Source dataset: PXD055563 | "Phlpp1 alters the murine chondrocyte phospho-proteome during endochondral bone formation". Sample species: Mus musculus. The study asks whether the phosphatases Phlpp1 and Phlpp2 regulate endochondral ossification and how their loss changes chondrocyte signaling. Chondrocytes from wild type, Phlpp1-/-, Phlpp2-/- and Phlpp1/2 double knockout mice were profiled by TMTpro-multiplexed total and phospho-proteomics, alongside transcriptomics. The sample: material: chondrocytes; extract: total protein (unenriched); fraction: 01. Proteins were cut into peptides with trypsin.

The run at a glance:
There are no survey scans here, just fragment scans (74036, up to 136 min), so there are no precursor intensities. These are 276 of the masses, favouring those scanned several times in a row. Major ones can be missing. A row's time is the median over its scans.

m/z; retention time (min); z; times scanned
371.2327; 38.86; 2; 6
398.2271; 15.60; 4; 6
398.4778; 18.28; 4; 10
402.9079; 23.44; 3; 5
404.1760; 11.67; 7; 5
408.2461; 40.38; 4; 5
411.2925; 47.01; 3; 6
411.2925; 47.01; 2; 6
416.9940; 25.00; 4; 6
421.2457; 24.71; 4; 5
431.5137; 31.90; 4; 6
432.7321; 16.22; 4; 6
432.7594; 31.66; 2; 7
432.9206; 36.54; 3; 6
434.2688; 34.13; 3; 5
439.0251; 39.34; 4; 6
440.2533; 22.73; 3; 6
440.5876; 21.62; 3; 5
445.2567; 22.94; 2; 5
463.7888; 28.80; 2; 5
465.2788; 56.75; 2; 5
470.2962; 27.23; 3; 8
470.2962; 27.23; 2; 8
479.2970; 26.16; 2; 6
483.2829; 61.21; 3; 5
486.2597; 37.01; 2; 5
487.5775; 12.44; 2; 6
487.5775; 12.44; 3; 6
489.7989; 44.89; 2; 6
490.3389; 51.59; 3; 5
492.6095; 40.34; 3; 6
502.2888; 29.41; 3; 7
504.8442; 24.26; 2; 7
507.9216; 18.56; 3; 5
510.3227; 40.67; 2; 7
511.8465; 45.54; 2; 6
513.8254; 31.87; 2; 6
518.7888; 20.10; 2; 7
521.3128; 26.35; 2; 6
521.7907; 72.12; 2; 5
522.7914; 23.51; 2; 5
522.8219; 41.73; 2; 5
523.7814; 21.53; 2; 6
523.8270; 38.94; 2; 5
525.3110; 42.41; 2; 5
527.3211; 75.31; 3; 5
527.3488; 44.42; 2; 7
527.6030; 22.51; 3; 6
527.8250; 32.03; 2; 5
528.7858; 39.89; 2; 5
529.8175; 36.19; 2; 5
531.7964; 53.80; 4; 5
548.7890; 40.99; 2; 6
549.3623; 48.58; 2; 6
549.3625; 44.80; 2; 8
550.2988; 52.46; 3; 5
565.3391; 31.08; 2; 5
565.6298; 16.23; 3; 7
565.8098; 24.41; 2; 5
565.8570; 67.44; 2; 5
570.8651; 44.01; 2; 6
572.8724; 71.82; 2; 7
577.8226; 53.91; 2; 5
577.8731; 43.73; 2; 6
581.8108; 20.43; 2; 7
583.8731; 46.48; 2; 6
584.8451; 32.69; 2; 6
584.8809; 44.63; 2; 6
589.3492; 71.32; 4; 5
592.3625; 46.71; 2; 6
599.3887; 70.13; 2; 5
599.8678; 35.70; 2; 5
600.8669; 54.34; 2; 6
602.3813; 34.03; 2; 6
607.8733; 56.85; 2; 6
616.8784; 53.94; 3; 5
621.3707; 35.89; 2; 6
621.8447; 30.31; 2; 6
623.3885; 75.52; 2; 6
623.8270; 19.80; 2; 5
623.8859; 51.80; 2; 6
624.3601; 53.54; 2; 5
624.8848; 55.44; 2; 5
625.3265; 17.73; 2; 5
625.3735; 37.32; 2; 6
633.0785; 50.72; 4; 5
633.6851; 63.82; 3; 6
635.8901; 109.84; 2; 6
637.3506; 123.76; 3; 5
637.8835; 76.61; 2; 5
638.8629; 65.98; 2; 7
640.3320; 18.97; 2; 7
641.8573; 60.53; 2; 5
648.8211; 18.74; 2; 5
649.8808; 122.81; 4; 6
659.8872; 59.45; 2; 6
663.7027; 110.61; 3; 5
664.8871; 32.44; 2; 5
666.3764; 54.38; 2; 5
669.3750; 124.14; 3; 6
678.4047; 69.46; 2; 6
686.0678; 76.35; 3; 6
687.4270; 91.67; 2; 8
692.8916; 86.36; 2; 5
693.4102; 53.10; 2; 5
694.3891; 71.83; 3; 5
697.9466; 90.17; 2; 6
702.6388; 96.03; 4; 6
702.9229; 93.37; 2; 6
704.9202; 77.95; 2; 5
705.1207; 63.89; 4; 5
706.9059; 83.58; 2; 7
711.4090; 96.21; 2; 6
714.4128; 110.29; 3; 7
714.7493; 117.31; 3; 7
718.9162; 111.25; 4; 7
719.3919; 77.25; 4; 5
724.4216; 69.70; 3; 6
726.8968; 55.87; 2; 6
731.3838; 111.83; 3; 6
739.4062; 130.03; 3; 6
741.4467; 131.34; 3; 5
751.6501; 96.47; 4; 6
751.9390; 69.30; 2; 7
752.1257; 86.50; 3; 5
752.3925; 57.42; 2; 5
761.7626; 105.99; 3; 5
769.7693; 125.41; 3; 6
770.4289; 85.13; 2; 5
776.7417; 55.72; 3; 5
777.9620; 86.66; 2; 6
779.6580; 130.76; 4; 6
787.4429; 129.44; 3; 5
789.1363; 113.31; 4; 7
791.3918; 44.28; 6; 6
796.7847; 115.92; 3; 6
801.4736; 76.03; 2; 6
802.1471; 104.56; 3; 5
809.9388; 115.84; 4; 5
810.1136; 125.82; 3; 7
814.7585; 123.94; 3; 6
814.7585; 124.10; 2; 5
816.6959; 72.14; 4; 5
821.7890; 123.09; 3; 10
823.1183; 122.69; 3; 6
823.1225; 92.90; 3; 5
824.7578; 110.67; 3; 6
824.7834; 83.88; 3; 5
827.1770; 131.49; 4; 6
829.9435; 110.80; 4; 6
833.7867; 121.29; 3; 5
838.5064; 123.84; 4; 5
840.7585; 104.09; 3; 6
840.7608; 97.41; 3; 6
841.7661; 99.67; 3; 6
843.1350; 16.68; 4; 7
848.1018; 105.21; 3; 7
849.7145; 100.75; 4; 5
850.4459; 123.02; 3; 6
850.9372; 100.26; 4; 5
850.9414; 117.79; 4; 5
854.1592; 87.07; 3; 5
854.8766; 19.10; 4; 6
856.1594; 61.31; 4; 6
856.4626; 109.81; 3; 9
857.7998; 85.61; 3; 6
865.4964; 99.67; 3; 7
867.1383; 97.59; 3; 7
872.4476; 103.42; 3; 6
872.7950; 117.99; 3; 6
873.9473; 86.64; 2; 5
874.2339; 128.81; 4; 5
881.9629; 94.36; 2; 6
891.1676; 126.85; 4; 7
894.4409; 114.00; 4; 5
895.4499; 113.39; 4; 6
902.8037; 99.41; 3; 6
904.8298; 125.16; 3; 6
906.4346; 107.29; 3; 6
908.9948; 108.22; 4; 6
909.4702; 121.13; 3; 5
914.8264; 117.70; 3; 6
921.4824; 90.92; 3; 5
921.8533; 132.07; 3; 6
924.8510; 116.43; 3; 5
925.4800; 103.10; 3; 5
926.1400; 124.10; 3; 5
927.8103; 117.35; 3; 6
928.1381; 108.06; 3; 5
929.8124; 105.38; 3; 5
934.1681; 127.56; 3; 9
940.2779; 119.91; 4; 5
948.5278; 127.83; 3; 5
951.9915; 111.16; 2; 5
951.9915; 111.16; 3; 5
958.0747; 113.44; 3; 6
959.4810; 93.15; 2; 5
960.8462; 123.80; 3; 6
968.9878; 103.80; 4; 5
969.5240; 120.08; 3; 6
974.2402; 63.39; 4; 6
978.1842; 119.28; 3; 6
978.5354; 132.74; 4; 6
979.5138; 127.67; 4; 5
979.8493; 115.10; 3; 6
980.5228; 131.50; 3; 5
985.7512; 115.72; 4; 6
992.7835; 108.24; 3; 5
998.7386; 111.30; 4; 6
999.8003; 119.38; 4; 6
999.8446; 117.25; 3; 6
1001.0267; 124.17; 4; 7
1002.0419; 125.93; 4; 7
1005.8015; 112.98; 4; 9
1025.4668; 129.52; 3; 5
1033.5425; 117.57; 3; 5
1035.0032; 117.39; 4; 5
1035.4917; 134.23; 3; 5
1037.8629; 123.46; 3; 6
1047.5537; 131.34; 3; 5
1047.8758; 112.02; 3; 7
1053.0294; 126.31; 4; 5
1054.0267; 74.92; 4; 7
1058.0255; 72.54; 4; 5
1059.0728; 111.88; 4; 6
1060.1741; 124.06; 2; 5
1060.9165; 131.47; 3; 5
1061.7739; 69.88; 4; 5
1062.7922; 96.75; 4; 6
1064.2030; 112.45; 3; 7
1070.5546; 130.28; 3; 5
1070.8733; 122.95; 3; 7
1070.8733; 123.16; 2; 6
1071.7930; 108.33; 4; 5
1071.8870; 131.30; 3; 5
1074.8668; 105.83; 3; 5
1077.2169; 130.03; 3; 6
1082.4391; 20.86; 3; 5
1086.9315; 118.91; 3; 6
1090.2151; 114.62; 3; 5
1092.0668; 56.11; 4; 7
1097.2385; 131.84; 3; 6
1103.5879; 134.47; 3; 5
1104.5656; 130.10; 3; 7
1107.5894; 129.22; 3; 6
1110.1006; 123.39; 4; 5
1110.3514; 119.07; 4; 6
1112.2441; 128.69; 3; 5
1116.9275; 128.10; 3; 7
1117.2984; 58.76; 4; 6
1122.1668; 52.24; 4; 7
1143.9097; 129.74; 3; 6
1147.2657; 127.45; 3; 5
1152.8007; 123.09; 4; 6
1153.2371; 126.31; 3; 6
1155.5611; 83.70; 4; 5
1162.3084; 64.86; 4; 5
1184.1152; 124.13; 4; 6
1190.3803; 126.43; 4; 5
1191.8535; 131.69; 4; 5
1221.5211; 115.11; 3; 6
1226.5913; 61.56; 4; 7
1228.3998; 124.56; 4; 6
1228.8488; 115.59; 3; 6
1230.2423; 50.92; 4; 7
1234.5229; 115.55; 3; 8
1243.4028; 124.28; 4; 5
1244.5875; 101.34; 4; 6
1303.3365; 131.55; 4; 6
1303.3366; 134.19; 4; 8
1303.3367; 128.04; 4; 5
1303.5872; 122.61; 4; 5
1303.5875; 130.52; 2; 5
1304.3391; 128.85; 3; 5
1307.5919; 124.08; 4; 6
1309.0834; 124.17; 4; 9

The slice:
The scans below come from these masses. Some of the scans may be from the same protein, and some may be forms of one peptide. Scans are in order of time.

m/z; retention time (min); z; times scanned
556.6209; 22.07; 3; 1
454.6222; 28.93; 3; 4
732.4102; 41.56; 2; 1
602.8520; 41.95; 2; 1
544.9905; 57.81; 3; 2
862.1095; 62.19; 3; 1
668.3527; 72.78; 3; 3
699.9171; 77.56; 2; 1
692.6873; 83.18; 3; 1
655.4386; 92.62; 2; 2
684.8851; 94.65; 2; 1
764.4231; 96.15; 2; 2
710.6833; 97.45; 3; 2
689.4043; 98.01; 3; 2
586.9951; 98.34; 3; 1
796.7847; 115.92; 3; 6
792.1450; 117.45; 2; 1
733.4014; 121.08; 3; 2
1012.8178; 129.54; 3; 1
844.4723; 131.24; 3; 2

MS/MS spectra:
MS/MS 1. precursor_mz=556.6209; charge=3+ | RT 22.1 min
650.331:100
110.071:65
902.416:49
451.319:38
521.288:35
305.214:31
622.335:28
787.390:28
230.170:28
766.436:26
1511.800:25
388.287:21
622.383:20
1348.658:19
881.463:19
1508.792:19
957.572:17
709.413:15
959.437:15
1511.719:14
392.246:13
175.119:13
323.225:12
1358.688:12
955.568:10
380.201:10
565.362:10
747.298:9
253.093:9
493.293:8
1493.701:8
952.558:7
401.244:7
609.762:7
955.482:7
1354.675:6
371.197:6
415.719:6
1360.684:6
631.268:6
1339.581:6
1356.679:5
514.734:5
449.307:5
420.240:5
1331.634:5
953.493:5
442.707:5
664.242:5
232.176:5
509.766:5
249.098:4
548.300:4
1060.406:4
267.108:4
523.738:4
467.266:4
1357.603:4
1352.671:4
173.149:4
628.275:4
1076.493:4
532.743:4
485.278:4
Match: [+304.2071]-SEEHN[+0.9840]GSGNK[+304.2071]
Match confidence: confident, 99%
Protein: E3 ubiquitin/ISG15 ligase TRIM25 (Trim25, Q61510)
Annotation: 451.319 (y1) | 565.362 (y2) | 622.383 (y3) | 709.413 (y4) | 766.436 (y5) | 881.463 (y6) | 509.766 (y7++) | 392.246 (b1) | 521.288 (b2) | 650.331 (b3) | 787.390 (b4) | 902.416 (b5) | 959.437 (b6) | 523.738 (b7++) | 442.707 (b5-H2O++) | 514.734 (b7-H2O++) | 493.293 (a2) | 622.335 (a3) | 249.098 (internal EH-H2O) | 253.093 (internal HN[+0.9840]) | 267.108 (internal EH) | 110.071 (imm. H) | 305.214 (intact tag)

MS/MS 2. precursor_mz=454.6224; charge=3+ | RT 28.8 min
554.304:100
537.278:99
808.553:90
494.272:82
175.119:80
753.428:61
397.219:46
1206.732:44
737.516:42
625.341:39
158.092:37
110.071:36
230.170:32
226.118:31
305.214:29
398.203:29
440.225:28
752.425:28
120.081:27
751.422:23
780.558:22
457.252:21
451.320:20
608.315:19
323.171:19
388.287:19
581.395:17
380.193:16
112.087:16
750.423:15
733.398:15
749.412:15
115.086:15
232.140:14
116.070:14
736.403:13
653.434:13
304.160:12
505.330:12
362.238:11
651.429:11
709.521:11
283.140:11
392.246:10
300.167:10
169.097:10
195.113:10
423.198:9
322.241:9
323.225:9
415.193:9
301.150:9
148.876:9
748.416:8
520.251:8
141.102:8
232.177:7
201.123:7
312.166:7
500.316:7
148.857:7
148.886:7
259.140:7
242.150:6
Match: [+304.2071]-K[+304.2071]APPQGR
Match confidence: confident, 98%
Protein: Vesicle-fusing ATPase (Nsf, P46460)
Annotation: 175.119 (y1) | 232.140 (y2) | 457.252 (y4) | 554.304 (y5) | 625.341 (y6) | 737.516 (b1) | 808.553 (b2) | 158.092 (y1-NH3) | 440.225 (y4-NH3) | 537.278 (y5-NH3) | 608.315 (y6-NH3) | 709.521 (a1) | 780.558 (a2) | 283.140 (internal PQG) | 323.171 (internal PPQ) | 380.193 (internal PPQG) | 112.087 (imm. R-NH3) | 305.214 (intact tag)

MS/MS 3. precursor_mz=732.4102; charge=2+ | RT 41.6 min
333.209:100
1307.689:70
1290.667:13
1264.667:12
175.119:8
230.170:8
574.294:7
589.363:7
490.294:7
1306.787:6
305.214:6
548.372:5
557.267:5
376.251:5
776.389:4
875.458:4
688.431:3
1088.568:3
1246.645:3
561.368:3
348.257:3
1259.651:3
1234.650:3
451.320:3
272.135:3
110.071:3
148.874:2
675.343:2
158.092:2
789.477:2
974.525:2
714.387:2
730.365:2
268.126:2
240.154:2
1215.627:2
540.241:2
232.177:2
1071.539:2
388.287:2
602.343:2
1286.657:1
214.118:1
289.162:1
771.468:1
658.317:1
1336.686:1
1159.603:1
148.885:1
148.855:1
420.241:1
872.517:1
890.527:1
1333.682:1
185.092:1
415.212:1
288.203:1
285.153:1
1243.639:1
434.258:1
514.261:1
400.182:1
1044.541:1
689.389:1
Match: [+304.2071]-ANVVTTPSTNR
Match confidence: confident, 99%
Protein: Ankyrin repeat and KH domain containing 1 (Ankhd1, E9PUR0)
Annotation: 175.119 (y1) | 289.162 (y2) | 574.294 (y5) | 675.343 (y6) | 776.389 (y7) | 875.458 (y8) | 974.525 (y9) | 1088.568 (y10) | 376.251 (b1) | 490.294 (b2) | 589.363 (b3) | 688.431 (b4) | 789.477 (b5) | 890.527 (b6) | 158.092 (y1-NH3) | 272.135 (y2-NH3) | 557.267 (y5-NH3) | 658.317 (y6-NH3) | 1071.539 (y10-NH3) | 771.468 (b5-H2O) | 872.517 (b6-H2O) | 348.257 (a1) | 561.368 (a3) | 400.182 (internal PSTN) | 305.214 (intact tag)

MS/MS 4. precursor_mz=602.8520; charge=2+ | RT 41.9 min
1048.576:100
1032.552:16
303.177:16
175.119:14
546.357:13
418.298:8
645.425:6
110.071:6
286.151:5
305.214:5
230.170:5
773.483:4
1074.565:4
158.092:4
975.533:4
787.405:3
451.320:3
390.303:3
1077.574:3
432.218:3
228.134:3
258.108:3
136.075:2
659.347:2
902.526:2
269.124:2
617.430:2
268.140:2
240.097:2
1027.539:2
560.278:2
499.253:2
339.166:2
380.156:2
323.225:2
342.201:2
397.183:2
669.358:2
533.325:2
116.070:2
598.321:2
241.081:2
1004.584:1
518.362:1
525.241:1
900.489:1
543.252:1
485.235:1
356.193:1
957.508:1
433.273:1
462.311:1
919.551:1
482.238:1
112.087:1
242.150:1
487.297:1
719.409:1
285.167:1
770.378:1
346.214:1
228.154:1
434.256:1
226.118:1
Match: [+304.2071]-LQVQEQR
Match confidence: confident, 99%
Protein: Transmembrane protein 9B (Tmem9b, Q9JJR8) (or a close relative)
Annotation: 175.119 (y1) | 303.177 (y2) | 432.218 (y3) | 560.278 (y4) | 659.347 (y5) | 787.405 (y6) | 418.298 (b1) | 546.357 (b2) | 645.425 (b3) | 773.483 (b4) | 902.526 (b5) | 158.092 (y1-NH3) | 285.167 (y2-H2O) | 286.151 (y2-NH3) | 543.252 (y4-NH3) | 770.378 (y6-NH3) | 390.303 (a1) | 518.362 (a2) | 617.430 (a3) | 356.193 (internal QVQ) | 485.235 (internal QVQE) | 112.087 (imm. R-NH3) | 305.214 (intact tag)

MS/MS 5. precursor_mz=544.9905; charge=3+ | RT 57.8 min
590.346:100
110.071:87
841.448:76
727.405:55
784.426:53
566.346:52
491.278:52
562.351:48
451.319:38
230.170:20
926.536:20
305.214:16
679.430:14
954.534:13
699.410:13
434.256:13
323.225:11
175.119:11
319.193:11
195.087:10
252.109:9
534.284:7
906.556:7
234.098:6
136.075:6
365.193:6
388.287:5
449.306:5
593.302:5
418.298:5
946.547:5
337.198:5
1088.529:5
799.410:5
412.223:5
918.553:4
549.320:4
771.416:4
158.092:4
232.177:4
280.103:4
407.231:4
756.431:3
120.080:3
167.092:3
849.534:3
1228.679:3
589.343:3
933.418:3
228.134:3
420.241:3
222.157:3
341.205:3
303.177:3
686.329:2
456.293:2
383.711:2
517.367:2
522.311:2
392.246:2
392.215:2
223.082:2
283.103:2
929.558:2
Match: [+304.2071]-EGVHGGLIN[+0.9840]K[+304.2071]
Match confidence: confident, 99%
Protein: Profilin-1 (Pfn1, P62962)
Annotation: 451.319 (y1) | 566.346 (y2) | 679.430 (y3) | 849.534 (y5) | 906.556 (y6) | 522.311 (y7++) | 434.256 (b1) | 491.278 (b2) | 590.346 (b3) | 727.405 (b4) | 784.426 (b5) | 841.448 (b6) | 954.534 (b7) | 549.320 (y2-NH3) | 383.711 (b5-H2O++) | 412.223 (b6-H2O++) | 562.351 (a3) | 699.410 (a4) | 756.431 (a5) | 926.536 (a7) | 167.092 (internal HG-CO) | 195.087 (internal HG) | 228.134 (internal GGL) | 252.109 (internal HGG) | 365.193 (internal HGGL) | 110.071 (imm. H) | 305.214 (intact tag)

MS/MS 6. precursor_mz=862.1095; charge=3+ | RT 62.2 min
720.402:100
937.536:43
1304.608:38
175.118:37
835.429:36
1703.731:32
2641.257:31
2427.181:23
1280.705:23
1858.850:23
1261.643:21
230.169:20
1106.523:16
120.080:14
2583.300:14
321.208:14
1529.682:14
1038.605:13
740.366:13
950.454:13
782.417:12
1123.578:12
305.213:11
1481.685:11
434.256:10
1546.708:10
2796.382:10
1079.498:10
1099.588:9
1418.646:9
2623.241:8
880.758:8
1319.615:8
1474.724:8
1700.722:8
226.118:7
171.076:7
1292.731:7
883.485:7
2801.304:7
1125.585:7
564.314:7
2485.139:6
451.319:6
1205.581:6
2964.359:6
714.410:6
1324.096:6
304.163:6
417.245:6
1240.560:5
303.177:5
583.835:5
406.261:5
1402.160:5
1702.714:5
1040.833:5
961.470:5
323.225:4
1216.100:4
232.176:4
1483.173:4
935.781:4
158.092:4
Match: [+304.2071]-EGK[+304.2071]DQNPQEDDGVFIER
Match confidence: confident, 99%
Protein: E3 ubiquitin-protein ligase TRIM56 (Trim56, Q80VI1)
Annotation: 175.118 (y1) | 304.163 (y2) | 417.245 (y3) | 564.314 (y4) | 720.402 (y6) | 835.429 (y7) | 950.454 (y8) | 1079.498 (y9) | 1304.608 (y11) | 1418.646 (y12) | 1546.708 (y13) | 434.256 (b1) | 1038.605 (b4) | 583.835 (b5++) | 1280.705 (b6) | 961.470 (b12++) | 158.092 (y1-NH3) | 1529.682 (y13-NH3) | 406.261 (a1) | 226.118 (internal PQ) | 120.080 (imm. F) | 305.213 (intact tag)

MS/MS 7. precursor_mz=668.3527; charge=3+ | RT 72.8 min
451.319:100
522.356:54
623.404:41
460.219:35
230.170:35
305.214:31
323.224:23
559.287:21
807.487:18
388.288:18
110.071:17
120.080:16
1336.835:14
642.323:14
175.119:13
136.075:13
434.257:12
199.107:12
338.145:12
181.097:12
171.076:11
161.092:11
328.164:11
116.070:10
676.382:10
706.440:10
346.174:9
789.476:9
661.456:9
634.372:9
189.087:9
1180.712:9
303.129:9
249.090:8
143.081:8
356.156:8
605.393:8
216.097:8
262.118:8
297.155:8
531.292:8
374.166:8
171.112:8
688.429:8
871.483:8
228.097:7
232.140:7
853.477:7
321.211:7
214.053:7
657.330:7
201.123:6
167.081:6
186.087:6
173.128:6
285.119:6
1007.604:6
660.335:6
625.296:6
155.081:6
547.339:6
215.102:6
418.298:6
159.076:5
Match: STGGAPTFNVTVTM[+15.9949]TAK[+304.2071]
Match confidence: fairly confident, 90%
Protein: Profilin-1 (Pfn1, P62962)
Annotation: 451.319 (y1) | 522.356 (y2) | 623.404 (y3) | 871.483 (y5) | 189.087 (b2) | 303.129 (b4) | 374.166 (b5) | 605.393 (y3-H2O) | 706.440 (y4-CH4SO) | 807.487 (y5-CH4SO) | 853.477 (y5-H2O) | 1007.604 (y7-CH4SO) | 171.076 (b2-H2O) | 228.097 (b3-H2O) | 285.119 (b4-H2O) | 356.156 (b5-H2O) | 161.092 (a2) | 346.174 (a5) | 186.087 (internal GGA) | 216.097 (internal TGG) | 460.219 (internal PTFN) | 559.287 (internal PTFNV) | 660.335 (internal PTFNVT) | 120.080 (imm. F) | 305.214 (intact tag)

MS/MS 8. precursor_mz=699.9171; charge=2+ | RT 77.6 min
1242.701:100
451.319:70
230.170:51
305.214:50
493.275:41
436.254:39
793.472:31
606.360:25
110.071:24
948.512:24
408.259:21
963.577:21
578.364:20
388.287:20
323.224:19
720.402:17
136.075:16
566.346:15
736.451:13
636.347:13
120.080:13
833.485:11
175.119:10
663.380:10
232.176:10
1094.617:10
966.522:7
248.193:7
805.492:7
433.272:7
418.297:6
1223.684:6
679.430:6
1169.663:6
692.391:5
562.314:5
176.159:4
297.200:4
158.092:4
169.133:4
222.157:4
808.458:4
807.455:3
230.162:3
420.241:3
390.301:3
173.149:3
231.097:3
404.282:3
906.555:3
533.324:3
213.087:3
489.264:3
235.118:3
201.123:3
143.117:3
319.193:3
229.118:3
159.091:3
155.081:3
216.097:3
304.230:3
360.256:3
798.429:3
Match: [+304.2071]-MGIGGLDK[+304.2071]
Match confidence: confident, 99%
Protein: Vesicle-fusing ATPase (Nsf, P46460)
Annotation: 451.319 (y1) | 566.346 (y2) | 679.430 (y3) | 736.451 (y4) | 793.472 (y5) | 906.555 (y6) | 963.577 (y7) | 436.254 (b1) | 493.275 (b2) | 606.360 (b3) | 663.380 (b4) | 720.402 (b5) | 833.485 (b6) | 948.512 (b7) | 408.259 (a1) | 578.364 (a3) | 805.492 (a6) | 201.123 (internal LD-CO) | 229.118 (internal LD) | 305.214 (intact tag)

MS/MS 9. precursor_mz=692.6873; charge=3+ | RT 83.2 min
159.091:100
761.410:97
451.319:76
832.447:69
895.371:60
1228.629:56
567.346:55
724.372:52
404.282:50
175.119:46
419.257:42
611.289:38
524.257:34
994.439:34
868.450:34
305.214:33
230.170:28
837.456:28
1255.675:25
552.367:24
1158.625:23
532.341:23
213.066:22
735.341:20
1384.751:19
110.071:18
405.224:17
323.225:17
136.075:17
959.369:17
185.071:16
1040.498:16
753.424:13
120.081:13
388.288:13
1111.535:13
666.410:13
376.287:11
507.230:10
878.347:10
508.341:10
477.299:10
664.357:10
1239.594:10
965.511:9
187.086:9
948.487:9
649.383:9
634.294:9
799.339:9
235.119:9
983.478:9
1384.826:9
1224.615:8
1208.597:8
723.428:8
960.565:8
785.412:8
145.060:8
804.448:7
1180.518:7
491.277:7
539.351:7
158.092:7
Match: [+304.2071]-VYWDN[+0.9840]GAQIISPHDR
Match confidence: confident, 99%
Protein: Phosphopentomutase (Pgm2, Q7TSV4)
Annotation: 175.119 (y1) | 524.257 (y4) | 611.289 (y5) | 724.372 (y6) | 837.456 (y7) | 965.511 (y8) | 1208.597 (y11) | 404.282 (b1) | 567.346 (b2) | 753.424 (b3) | 868.450 (b4) | 983.478 (b5) | 1040.498 (b6) | 1111.535 (b7) | 1239.594 (b8) | 158.092 (y1-NH3) | 507.230 (y4-NH3) | 948.487 (y8-NH3) | 376.287 (a1) | 539.351 (a2) | 110.071 (imm. H) | 136.075 (imm. Y) | 159.091 (imm. W) | 305.214 (intact tag)

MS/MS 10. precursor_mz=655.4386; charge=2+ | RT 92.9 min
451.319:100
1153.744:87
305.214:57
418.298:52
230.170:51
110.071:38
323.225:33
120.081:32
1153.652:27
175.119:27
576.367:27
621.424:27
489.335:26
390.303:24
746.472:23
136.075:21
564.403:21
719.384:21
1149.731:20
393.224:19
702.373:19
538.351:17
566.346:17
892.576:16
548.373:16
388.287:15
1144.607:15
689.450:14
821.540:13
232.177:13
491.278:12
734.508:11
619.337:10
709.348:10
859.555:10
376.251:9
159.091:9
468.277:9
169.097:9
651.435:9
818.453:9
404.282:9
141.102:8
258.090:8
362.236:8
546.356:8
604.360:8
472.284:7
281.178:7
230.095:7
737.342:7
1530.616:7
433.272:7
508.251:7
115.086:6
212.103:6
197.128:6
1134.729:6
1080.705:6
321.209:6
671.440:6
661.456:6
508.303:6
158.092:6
Match: [+304.2071]-LASLGLK[+304.2071]
Match confidence: fairly confident, 85%
Next best: [+304.2071]-LASLGIK[+304.2071] - doubtful, 15%
Protein: Serine/threonine-protein phosphatase PGAM5, mitochondrial (Pgam5, Q8BX10) (or a close relative)
Annotation for the leading candidate: 451.319 (y1) | 564.403 (y2) | 621.424 (y3) | 734.508 (y4) | 821.540 (y5) | 892.576 (y6) | 418.298 (b1) | 489.335 (b2) | 576.367 (b3) | 689.450 (b4) | 746.472 (b5) | 859.555 (b6) | 671.440 (b4-H2O) | 390.303 (a1) | 548.373 (a3) | 661.456 (a4) | 305.214 (intact tag)

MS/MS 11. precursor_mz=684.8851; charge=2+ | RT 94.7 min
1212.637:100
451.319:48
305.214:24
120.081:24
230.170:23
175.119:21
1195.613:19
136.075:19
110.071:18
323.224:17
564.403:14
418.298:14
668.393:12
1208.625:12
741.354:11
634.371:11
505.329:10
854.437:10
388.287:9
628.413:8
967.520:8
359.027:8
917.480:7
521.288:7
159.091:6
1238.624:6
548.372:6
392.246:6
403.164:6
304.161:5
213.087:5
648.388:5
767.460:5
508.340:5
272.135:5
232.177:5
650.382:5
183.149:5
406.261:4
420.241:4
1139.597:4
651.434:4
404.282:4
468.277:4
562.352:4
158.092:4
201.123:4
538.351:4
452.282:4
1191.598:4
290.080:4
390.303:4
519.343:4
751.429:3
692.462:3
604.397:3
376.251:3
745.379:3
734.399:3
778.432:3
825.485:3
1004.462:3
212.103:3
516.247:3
Match: [+304.2071]-FC[+57.0215]ELLINR
Match confidence: confident, 98%
Protein: Ankyrin repeat and KH domain containing 1 (Ankhd1, E9PUR0)
Annotation: 175.119 (y1) | 628.413 (y5) | 917.480 (y7) | 452.282 (b1) | 741.354 (b3) | 854.437 (b4) | 967.520 (b5) | 158.092 (y1-NH3) | 272.135 (y2-NH3) | 120.081 (imm. F) | 305.214 (intact tag)

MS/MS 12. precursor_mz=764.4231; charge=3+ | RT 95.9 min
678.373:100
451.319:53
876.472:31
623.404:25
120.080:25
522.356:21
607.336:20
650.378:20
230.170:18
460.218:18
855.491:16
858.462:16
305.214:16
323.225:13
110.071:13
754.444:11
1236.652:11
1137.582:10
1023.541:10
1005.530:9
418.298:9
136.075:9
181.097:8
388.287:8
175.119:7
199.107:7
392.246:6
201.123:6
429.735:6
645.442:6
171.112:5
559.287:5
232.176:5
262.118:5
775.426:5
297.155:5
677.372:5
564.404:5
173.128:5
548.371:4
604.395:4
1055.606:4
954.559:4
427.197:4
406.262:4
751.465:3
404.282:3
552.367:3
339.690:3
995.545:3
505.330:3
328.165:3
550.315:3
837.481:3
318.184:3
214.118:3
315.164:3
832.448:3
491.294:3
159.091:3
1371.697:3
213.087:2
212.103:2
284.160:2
Against scan 7, the neutral mass is about 288.21 Da heavier. Recurring here: that scan's y1, y2 and y3.
Match: [+304.2071]-STGGAPTFNVTVTMTAK[+304.2071]
Match confidence: confident, 99%
Protein: Profilin-1 (Pfn1, P62962)
Annotation: 451.319 (y1) | 522.356 (y2) | 623.404 (y3) | 754.444 (y4) | 855.491 (y5) | 954.559 (y6) | 1055.606 (y7) | 392.246 (b1) | 550.315 (b3) | 607.336 (b4) | 678.373 (b5) | 775.426 (b6) | 876.472 (b7) | 1023.541 (b8) | 1137.582 (b9) | 1236.652 (b10) | 505.330 (y2-NH3) | 837.481 (y5-H2O) | 858.462 (b7-H2O) | 1005.530 (b8-H2O) | 650.378 (a5) | 995.545 (a8) | 171.112 (internal PT-CO) | 173.128 (internal VT-CO) | 181.097 (internal PT-H2O) | 199.107 (internal PT) | 201.123 (internal VT) | 214.118 (internal NV) | 262.118 (internal FN) | 297.155 (internal NVT-H2O) | 315.164 (internal NVT) | 460.218 (internal PTFN) | 559.287 (internal PTFNV) | 120.080 (imm. F) | 305.214 (intact tag)

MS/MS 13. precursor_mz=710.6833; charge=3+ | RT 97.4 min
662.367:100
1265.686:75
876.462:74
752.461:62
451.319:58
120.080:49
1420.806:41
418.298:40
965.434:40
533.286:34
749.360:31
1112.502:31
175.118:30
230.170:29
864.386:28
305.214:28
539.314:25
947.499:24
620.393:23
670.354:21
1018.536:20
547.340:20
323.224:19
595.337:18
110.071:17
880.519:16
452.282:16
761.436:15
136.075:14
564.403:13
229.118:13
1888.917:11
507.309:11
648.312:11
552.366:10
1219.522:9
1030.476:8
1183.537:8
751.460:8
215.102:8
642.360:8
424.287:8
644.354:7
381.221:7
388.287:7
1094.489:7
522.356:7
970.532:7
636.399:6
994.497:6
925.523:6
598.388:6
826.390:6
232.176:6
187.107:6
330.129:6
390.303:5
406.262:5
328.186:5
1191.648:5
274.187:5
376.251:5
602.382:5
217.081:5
Match: [+304.2071]-LEDVDAAFTDTDC[+57.0215]VVR
Match confidence: confident, 99%
Protein: Ubiquitin carboxyl-terminal hydrolase 19 (Usp19, Q3UJD6)
Annotation: 175.118 (y1) | 274.187 (y2) | 533.286 (y4) | 648.312 (y5) | 749.360 (y6) | 864.386 (y7) | 965.434 (y8) | 1112.502 (y9) | 1183.537 (y10) | 418.298 (b1) | 547.340 (b2) | 662.367 (b3) | 761.436 (b4) | 876.462 (b5) | 947.499 (b6) | 1018.536 (b7) | 1094.489 (y9-H2O) | 644.354 (b3-H2O) | 390.303 (a1) | 187.107 (internal DV-CO) | 215.102 (internal DV) | 217.081 (internal TD) | 330.129 (internal DVD) | 120.080 (imm. F) | 305.214 (intact tag)

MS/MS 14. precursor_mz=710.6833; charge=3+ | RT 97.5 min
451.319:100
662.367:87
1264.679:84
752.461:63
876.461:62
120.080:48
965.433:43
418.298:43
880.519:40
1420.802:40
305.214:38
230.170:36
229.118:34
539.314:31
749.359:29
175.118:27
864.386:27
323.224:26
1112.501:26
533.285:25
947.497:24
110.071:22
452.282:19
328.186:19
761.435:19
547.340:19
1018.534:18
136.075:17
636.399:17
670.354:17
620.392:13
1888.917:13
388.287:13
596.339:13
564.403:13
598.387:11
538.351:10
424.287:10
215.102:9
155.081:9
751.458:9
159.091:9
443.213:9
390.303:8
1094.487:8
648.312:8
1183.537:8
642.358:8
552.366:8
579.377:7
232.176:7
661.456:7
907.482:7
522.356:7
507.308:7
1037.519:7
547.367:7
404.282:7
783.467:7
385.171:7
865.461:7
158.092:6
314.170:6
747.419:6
Same precursor as scan 13 and at about the same time. The peaks in common include that scan's y1, y4, y5, y6, y7, y8, y9 and y10.
Match: [+304.2071]-LEDVDAAFTDTDC[+57.0215]VVR
Match confidence: confident, 99%
Protein: Ubiquitin carboxyl-terminal hydrolase 19 (Usp19, Q3UJD6)
Annotation: 175.118 (y1) | 533.285 (y4) | 648.312 (y5) | 749.359 (y6) | 864.386 (y7) | 965.433 (y8) | 1112.501 (y9) | 1183.537 (y10) | 418.298 (b1) | 547.340 (b2) | 662.367 (b3) | 761.435 (b4) | 876.461 (b5) | 947.497 (b6) | 1018.534 (b7) | 158.092 (y1-NH3) | 1094.487 (y9-H2O) | 390.303 (a1) | 120.080 (imm. F) | 305.214 (intact tag)

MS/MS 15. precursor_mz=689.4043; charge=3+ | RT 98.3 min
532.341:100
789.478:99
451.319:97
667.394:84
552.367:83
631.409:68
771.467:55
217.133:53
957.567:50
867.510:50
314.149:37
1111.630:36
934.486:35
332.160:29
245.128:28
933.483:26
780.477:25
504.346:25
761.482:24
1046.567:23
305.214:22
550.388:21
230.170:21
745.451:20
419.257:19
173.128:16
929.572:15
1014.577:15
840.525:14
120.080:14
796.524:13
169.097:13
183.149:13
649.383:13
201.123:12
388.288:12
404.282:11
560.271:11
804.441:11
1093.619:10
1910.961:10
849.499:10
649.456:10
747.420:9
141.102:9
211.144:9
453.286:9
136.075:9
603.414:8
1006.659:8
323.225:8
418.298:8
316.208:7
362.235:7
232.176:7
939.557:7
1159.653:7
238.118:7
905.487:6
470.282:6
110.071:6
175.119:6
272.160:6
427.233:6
Match: [+304.2071]-VLDDGELLVQQTK[+304.2071]
Match confidence: confident, 99%
Protein: Vesicle-fusing ATPase (Nsf, P46460)
Annotation: 451.319 (y1) | 552.367 (y2) | 404.282 (b1) | 747.420 (b4) | 804.441 (b5) | 933.483 (b6) | 1046.567 (b7) | 1159.653 (b8) | 905.487 (a6) | 305.214 (intact tag)

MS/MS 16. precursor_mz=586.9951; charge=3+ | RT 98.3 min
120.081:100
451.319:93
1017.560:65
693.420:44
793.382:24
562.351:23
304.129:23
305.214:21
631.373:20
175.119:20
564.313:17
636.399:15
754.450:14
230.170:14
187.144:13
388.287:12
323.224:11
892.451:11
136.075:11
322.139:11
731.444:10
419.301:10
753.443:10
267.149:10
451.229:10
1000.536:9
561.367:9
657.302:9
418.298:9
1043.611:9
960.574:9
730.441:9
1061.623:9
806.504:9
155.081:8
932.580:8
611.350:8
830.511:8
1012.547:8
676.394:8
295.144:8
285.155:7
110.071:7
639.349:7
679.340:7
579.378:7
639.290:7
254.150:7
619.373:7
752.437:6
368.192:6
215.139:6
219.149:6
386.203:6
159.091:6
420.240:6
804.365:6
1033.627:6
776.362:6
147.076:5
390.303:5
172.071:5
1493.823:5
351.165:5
Match: SSFFVNGLTLGGQK[+304.2071]
Match confidence: fairly confident, 90%
Protein: Profilin-1 (Pfn1, P62962)
Annotation: 451.319 (y1) | 579.378 (y2) | 636.399 (y3) | 693.420 (y4) | 806.504 (y5) | 322.139 (b3) | 561.367 (y2-H2O) | 562.351 (y2-NH3) | 619.373 (y3-NH3) | 676.394 (y4-NH3) | 304.129 (b3-H2O) | 147.076 (a2) | 285.155 (internal NGL) | 386.203 (internal NGLT) | 120.081 (imm. F) | 305.214 (intact tag)

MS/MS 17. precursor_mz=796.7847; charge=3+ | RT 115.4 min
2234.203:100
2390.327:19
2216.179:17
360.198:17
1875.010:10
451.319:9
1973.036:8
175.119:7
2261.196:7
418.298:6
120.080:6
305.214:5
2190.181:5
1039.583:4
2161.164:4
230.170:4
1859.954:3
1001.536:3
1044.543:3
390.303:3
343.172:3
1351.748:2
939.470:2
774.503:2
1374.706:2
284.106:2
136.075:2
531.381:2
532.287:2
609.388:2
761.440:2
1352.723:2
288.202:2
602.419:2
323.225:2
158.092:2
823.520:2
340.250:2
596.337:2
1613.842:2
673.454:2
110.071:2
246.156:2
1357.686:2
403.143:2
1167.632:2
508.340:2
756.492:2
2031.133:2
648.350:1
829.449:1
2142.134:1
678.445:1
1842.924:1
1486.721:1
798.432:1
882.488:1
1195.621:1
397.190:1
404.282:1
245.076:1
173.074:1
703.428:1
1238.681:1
Match: [+304.2071]-ILAATIDN[+0.9840]SRVVLEIDNAR
Match confidence: fairly confident, 90%
Protein: Keratin, type I cytoskeletal 15 (Krt15, Q61414) (or a close relative), a common contaminant
Annotation: 175.119 (y1) | 246.156 (y2) | 360.198 (y3) | 418.298 (b1) | 531.381 (b2) | 602.419 (b3) | 673.454 (b4) | 774.503 (b5) | 158.092 (y1-NH3) | 343.172 (y3-NH3) | 756.492 (b5-H2O) | 390.303 (a1) | 305.214 (intact tag)

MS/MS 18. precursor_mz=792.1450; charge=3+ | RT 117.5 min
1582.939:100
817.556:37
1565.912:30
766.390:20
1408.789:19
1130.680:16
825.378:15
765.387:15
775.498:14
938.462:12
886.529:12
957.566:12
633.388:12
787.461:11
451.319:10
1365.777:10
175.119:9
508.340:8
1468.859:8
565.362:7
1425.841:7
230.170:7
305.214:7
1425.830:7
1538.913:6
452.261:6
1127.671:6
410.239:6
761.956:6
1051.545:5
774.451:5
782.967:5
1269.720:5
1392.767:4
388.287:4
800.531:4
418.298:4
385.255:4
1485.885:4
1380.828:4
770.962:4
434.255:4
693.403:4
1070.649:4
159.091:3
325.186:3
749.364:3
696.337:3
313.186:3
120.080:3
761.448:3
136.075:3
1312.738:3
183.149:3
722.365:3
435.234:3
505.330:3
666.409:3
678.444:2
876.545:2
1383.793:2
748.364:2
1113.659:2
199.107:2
Match: [+304.2071]-LSQPGVAIGLAWTPLGGK[+304.2071] with an M+1 precursor
Match confidence: confident, 99%
Protein: Lon protease homolog 2, peroxisomal (Lonp2, Q9DBN5)
Annotation: 451.319 (y1) | 508.340 (y2) | 565.362 (y3) | 678.444 (y4) | 775.498 (y5) | 876.545 (y6) | 418.298 (b1) | 505.330 (b2) | 633.388 (b3) | 787.461 (b5) | 886.529 (b6) | 957.566 (b7) | 1070.649 (b8) | 1127.671 (b9) | 325.186 (internal PGVA) | 159.091 (imm. W) | 305.214 (intact tag)

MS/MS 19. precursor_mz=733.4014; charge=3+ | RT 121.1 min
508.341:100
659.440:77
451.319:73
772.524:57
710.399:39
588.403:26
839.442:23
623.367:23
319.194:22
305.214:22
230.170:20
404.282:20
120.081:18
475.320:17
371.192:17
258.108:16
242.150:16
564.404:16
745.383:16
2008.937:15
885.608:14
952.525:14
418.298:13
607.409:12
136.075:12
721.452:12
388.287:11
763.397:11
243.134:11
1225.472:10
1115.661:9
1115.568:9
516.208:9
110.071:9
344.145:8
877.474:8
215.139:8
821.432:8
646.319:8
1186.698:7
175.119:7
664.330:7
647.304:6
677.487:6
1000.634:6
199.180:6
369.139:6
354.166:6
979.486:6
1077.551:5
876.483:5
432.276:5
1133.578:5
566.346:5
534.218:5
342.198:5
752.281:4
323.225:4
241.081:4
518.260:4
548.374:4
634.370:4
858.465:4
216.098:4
Match: QSTSFLVLQEILESDGK[+304.2071]
Match confidence: confident, 99%
Protein: PDZ and LIM domain protein 1 (Pdlim1, O70400)
Annotation: 451.319 (y1) | 508.341 (y2) | 623.367 (y3) | 710.399 (y4) | 839.442 (y5) | 952.525 (y6) | 216.098 (b2) | 664.330 (b6) | 763.397 (b7) | 876.483 (b8) | 1133.578 (b10) | 821.432 (y5-H2O) | 534.218 (b5-NH3) | 646.319 (b6-H2O) | 647.304 (b6-NH3) | 745.383 (b7-H2O) | 858.465 (b8-H2O) | 1115.568 (b10-H2O) | 371.192 (internal LQE) | 120.081 (imm. F) | 305.214 (intact tag)

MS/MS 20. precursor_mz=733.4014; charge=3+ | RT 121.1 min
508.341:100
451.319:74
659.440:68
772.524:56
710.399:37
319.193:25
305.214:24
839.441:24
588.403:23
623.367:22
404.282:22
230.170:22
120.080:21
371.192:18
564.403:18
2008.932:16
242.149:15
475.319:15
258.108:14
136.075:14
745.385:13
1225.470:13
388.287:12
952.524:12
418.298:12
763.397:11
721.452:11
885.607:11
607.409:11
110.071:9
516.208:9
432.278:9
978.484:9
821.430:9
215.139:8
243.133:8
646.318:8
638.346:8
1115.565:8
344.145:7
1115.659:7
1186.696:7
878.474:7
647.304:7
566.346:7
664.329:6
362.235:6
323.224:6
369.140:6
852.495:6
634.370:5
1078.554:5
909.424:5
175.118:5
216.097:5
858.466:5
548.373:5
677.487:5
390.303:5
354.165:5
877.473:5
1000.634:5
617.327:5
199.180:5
The same precursor as scan 19 and at about the same time. Shared peaks include scan 19's b6, b7, y1, y2, y3, y4, y5 and y6.
Match: QSTSFLVLQEILESDGK[+304.2071]
Match confidence: confident, 99%
Protein: PDZ and LIM domain protein 1 (Pdlim1, O70400)
Annotation: 451.319 (y1) | 508.341 (y2) | 623.367 (y3) | 710.399 (y4) | 839.441 (y5) | 952.524 (y6) | 216.097 (b2) | 664.329 (b6) | 763.397 (b7) | 821.430 (y5-H2O) | 646.318 (b6-H2O) | 647.304 (b6-NH3) | 745.385 (b7-H2O) | 858.466 (b8-H2O) | 1115.565 (b10-H2O) | 371.192 (internal LQE) | 120.080 (imm. F) | 305.214 (intact tag)

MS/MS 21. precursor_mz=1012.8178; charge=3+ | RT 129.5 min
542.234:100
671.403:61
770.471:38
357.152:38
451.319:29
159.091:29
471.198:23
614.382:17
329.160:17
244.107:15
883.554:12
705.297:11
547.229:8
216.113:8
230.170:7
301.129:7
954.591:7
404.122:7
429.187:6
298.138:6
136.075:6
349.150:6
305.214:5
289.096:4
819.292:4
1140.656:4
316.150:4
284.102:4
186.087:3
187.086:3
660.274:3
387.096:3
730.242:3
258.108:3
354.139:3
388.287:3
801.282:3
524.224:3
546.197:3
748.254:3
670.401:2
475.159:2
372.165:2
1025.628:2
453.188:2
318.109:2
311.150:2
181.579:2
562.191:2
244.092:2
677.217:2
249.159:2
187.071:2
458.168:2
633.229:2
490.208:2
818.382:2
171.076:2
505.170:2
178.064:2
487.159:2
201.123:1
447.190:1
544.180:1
Match: [+42.0106]-AGWNAYIDSLMADGTC[+57.0215]QDAAIVGYK[+304.2071]
Match confidence: confident, 99%
Protein: Profilin-1 (Pfn1, P62962)
Annotation: 451.319 (y1) | 614.382 (y2) | 671.403 (y3) | 770.471 (y4) | 883.554 (y5) | 954.591 (y6) | 1025.628 (y7) | 1140.656 (y8) | 171.076 (b2) | 357.152 (b3) | 471.198 (b4) | 542.234 (b5) | 705.297 (b6) | 818.382 (b7) | 453.188 (b4-H2O) | 524.224 (b5-H2O) | 329.160 (a3) | 186.087 (internal NA) | 187.071 (internal AD) | 201.123 (internal SL) | 216.113 (internal GW-CO) | 244.092 (internal QD) | 244.107 (internal GW) | 258.108 (internal DAA) | 289.096 (internal C[+57.0215]Q) | 298.138 (internal IDS-H2O) | 301.129 (internal WN) | 316.150 (internal IDS) | 318.109 (internal MAD) | 349.150 (internal NAY) | 372.165 (internal WNA) | 404.122 (internal C[+57.0215]QD) | 429.187 (internal GWNA) | 447.190 (internal DSLM) | 475.159 (internal C[+57.0215]QDA) | 505.170 (internal TC[+57.0215]QD) | 136.075 (imm. Y) | 159.091 (imm. W) | 305.214 (intact tag)

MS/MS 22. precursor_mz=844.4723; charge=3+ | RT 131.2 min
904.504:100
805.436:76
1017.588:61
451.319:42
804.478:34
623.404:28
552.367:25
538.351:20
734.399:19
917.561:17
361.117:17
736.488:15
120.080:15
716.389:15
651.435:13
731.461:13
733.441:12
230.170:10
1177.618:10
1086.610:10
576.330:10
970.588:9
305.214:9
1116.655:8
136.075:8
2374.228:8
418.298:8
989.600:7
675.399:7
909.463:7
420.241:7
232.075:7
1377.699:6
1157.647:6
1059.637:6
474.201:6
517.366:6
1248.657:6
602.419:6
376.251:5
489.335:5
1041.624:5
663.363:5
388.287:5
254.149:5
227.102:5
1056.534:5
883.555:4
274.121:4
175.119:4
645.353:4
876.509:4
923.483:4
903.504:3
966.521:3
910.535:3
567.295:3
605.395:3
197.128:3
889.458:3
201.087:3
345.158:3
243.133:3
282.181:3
Match: [+304.2071]-DGVSAAVIC[+57.0215]AELASFLATK[+304.2071]
Match confidence: confident, 99%
Protein: Phosphopentomutase (Pgm2, Q7TSV4)
Annotation: 451.319 (y1) | 552.367 (y2) | 623.404 (y3) | 736.488 (y4) | 883.555 (y5) | 970.588 (y6) | 1041.624 (y7) | 420.241 (b1) | 576.330 (b3) | 663.363 (b4) | 734.399 (b5) | 805.436 (b6) | 904.504 (b7) | 1017.588 (b8) | 1177.618 (b9) | 1248.657 (b10) | 1377.699 (b11) | 605.395 (y3-H2O) | 645.353 (b4-H2O) | 716.389 (b5-H2O) | 876.509 (a7) | 989.600 (a8) | 201.087 (internal AE) | 232.075 (internal C[+57.0215]A) | 243.133 (internal EL) | 274.121 (internal IC[+57.0215]) | 345.158 (internal IC[+57.0215]A) | 361.117 (internal C[+57.0215]AE) | 474.201 (internal IC[+57.0215]AE) | 120.080 (imm. F) | 305.214 (intact tag)
Another precursor seems to contribute: [+304.2071]-LVSEAIAAGIFNDLGSGSNIDLC[+57.0215]VISK[+304.2071], charge 4, m/z 843.71; its peaks: 517.366 (b2) | 538.351 (y2) | 651.435 (y3) | 733.441 (b4) | 804.478 (b5) | 910.535 (y5) | 917.561 (b6) | 1059.637 (b8) | 1116.655 (b9)

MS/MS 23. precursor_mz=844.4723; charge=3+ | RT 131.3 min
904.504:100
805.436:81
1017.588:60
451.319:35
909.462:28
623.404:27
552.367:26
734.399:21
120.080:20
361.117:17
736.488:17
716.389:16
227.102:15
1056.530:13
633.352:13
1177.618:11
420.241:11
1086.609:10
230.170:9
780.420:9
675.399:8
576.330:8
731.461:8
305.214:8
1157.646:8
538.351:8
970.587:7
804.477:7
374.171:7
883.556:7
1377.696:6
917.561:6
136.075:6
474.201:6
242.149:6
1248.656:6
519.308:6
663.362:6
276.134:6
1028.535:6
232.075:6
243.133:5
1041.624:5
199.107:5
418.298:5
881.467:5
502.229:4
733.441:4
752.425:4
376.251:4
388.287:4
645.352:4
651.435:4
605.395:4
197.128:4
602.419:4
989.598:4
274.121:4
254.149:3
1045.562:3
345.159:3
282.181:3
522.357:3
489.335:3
The same precursor as scan 22 and at about the same time. The peaks in common include scan 22's b11, y1, y2, y3, y4, y5, y6 and y7.
Match: [+304.2071]-DGVSAAVIC[+57.0215]AELASFLATK[+304.2071]
Match confidence: confident, 99%
Protein: Phosphopentomutase (Pgm2, Q7TSV4)
Annotation: 451.319 (y1) | 552.367 (y2) | 623.404 (y3) | 736.488 (y4) | 883.556 (y5) | 970.587 (y6) | 1041.624 (y7) | 420.241 (b1) | 576.330 (b3) | 663.362 (b4) | 734.399 (b5) | 805.436 (b6) | 904.504 (b7) | 1017.588 (b8) | 1177.618 (b9) | 1248.656 (b10) | 1377.696 (b11) | 605.395 (y3-H2O) | 645.352 (b4-H2O) | 716.389 (b5-H2O) | 989.598 (a8) | 232.075 (internal C[+57.0215]A) | 242.149 (internal AAV) | 243.133 (internal EL) | 274.121 (internal IC[+57.0215]) | 345.159 (internal IC[+57.0215]A) | 361.117 (internal C[+57.0215]AE) | 474.201 (internal IC[+57.0215]AE) | 120.080 (imm. F) | 305.214 (intact tag)
Another precursor seems to contribute: [+304.2071]-LVSEAIAAGIFNDLGSGSNIDLC[+57.0215]VISK[+304.2071], charge 4, m/z 843.71; its peaks: 538.351 (y2) | 651.435 (y3) | 733.441 (b4) | 804.477 (b5) | 917.561 (b6)

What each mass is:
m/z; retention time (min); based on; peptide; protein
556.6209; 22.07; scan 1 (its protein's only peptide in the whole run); [+304.2071]-SEEHN[+0.9840]GSGNK[+304.2071]; Trim25 (rests on one peptide)
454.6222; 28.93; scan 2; [+304.2071]-K[+304.2071]APPQGR; Nsf
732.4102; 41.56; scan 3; [+304.2071]-ANVVTTPSTNR; Ankhd1
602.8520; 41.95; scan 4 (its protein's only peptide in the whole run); [+304.2071]-LQVQEQR; Tmem9b (or a close relative) (rests on one peptide)
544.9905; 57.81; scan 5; [+304.2071]-EGVHGGLIN[+0.9840]K[+304.2071]; Pfn1
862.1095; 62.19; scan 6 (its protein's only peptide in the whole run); [+304.2071]-EGK[+304.2071]DQNPQEDDGVFIER; Trim56 (rests on one peptide)
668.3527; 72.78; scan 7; STGGAPTFNVTVTM[+15.9949]TAK[+304.2071]; Pfn1
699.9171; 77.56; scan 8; [+304.2071]-MGIGGLDK[+304.2071]; Nsf
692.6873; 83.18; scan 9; [+304.2071]-VYWDN[+0.9840]GAQIISPHDR; Pgm2
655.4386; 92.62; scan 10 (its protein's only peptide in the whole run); [+304.2071]-LASLGLK[+304.2071]; Pgam5 (or a close relative) (rests on one peptide)
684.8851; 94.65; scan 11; [+304.2071]-FC[+57.0215]ELLINR; Ankhd1
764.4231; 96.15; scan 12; [+304.2071]-STGGAPTFNVTVTMTAK[+304.2071]; Pfn1
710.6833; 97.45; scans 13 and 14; [+304.2071]-LEDVDAAFTDTDC[+57.0215]VVR; Usp19
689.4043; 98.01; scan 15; [+304.2071]-VLDDGELLVQQTK[+304.2071]; Nsf
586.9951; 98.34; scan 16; SSFFVNGLTLGGQK[+304.2071]; Pfn1
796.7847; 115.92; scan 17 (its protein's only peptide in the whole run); [+304.2071]-ILAATIDN[+0.9840]SRVVLEIDNAR; Krt15 (or a close relative), a contaminant (rests on one peptide)
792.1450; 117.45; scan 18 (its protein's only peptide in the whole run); [+304.2071]-LSQPGVAIGLAWTPLGGK[+304.2071] with an M+1 precursor; Lonp2 (rests on one peptide)
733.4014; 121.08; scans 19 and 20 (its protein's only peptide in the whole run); QSTSFLVLQEILESDGK[+304.2071]; Pdlim1 (rests on one peptide)
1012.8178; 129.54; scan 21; [+42.0106]-AGWNAYIDSLMADGTC[+57.0215]QDAAIVGYK[+304.2071]; Pfn1
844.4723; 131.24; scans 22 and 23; [+304.2071]-DGVSAAVIC[+57.0215]AELASFLATK[+304.2071]; Pgm2

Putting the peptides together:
- Scans 2, 8 and 15: 3 peptides of Vesicle-fusing ATPase (Nsf, P46460). These scans cover residues 218-225, 517-529 and 632-638 of its 744 residues.
- Scans 3 and 11: 2 peptides of Ankyrin repeat and KH domain containing 1 (Ankhd1, E9PUR0). These scans cover residues 1310-1317 and 1534-1544 of its 2548 residues.
- Scans 5, 7, 12, 16 and 21: 4 peptides of Profilin-1 (Pfn1, P62962). These scans cover residues 2-26, 57-70, 92-108 and 117-126 of its 140 residues.
- Scans 9, 22 and 23: 2 peptides of Phosphopentomutase (Pgm2, Q7TSV4). These scans cover residues 184-198 and 447-465 of its 620 residues.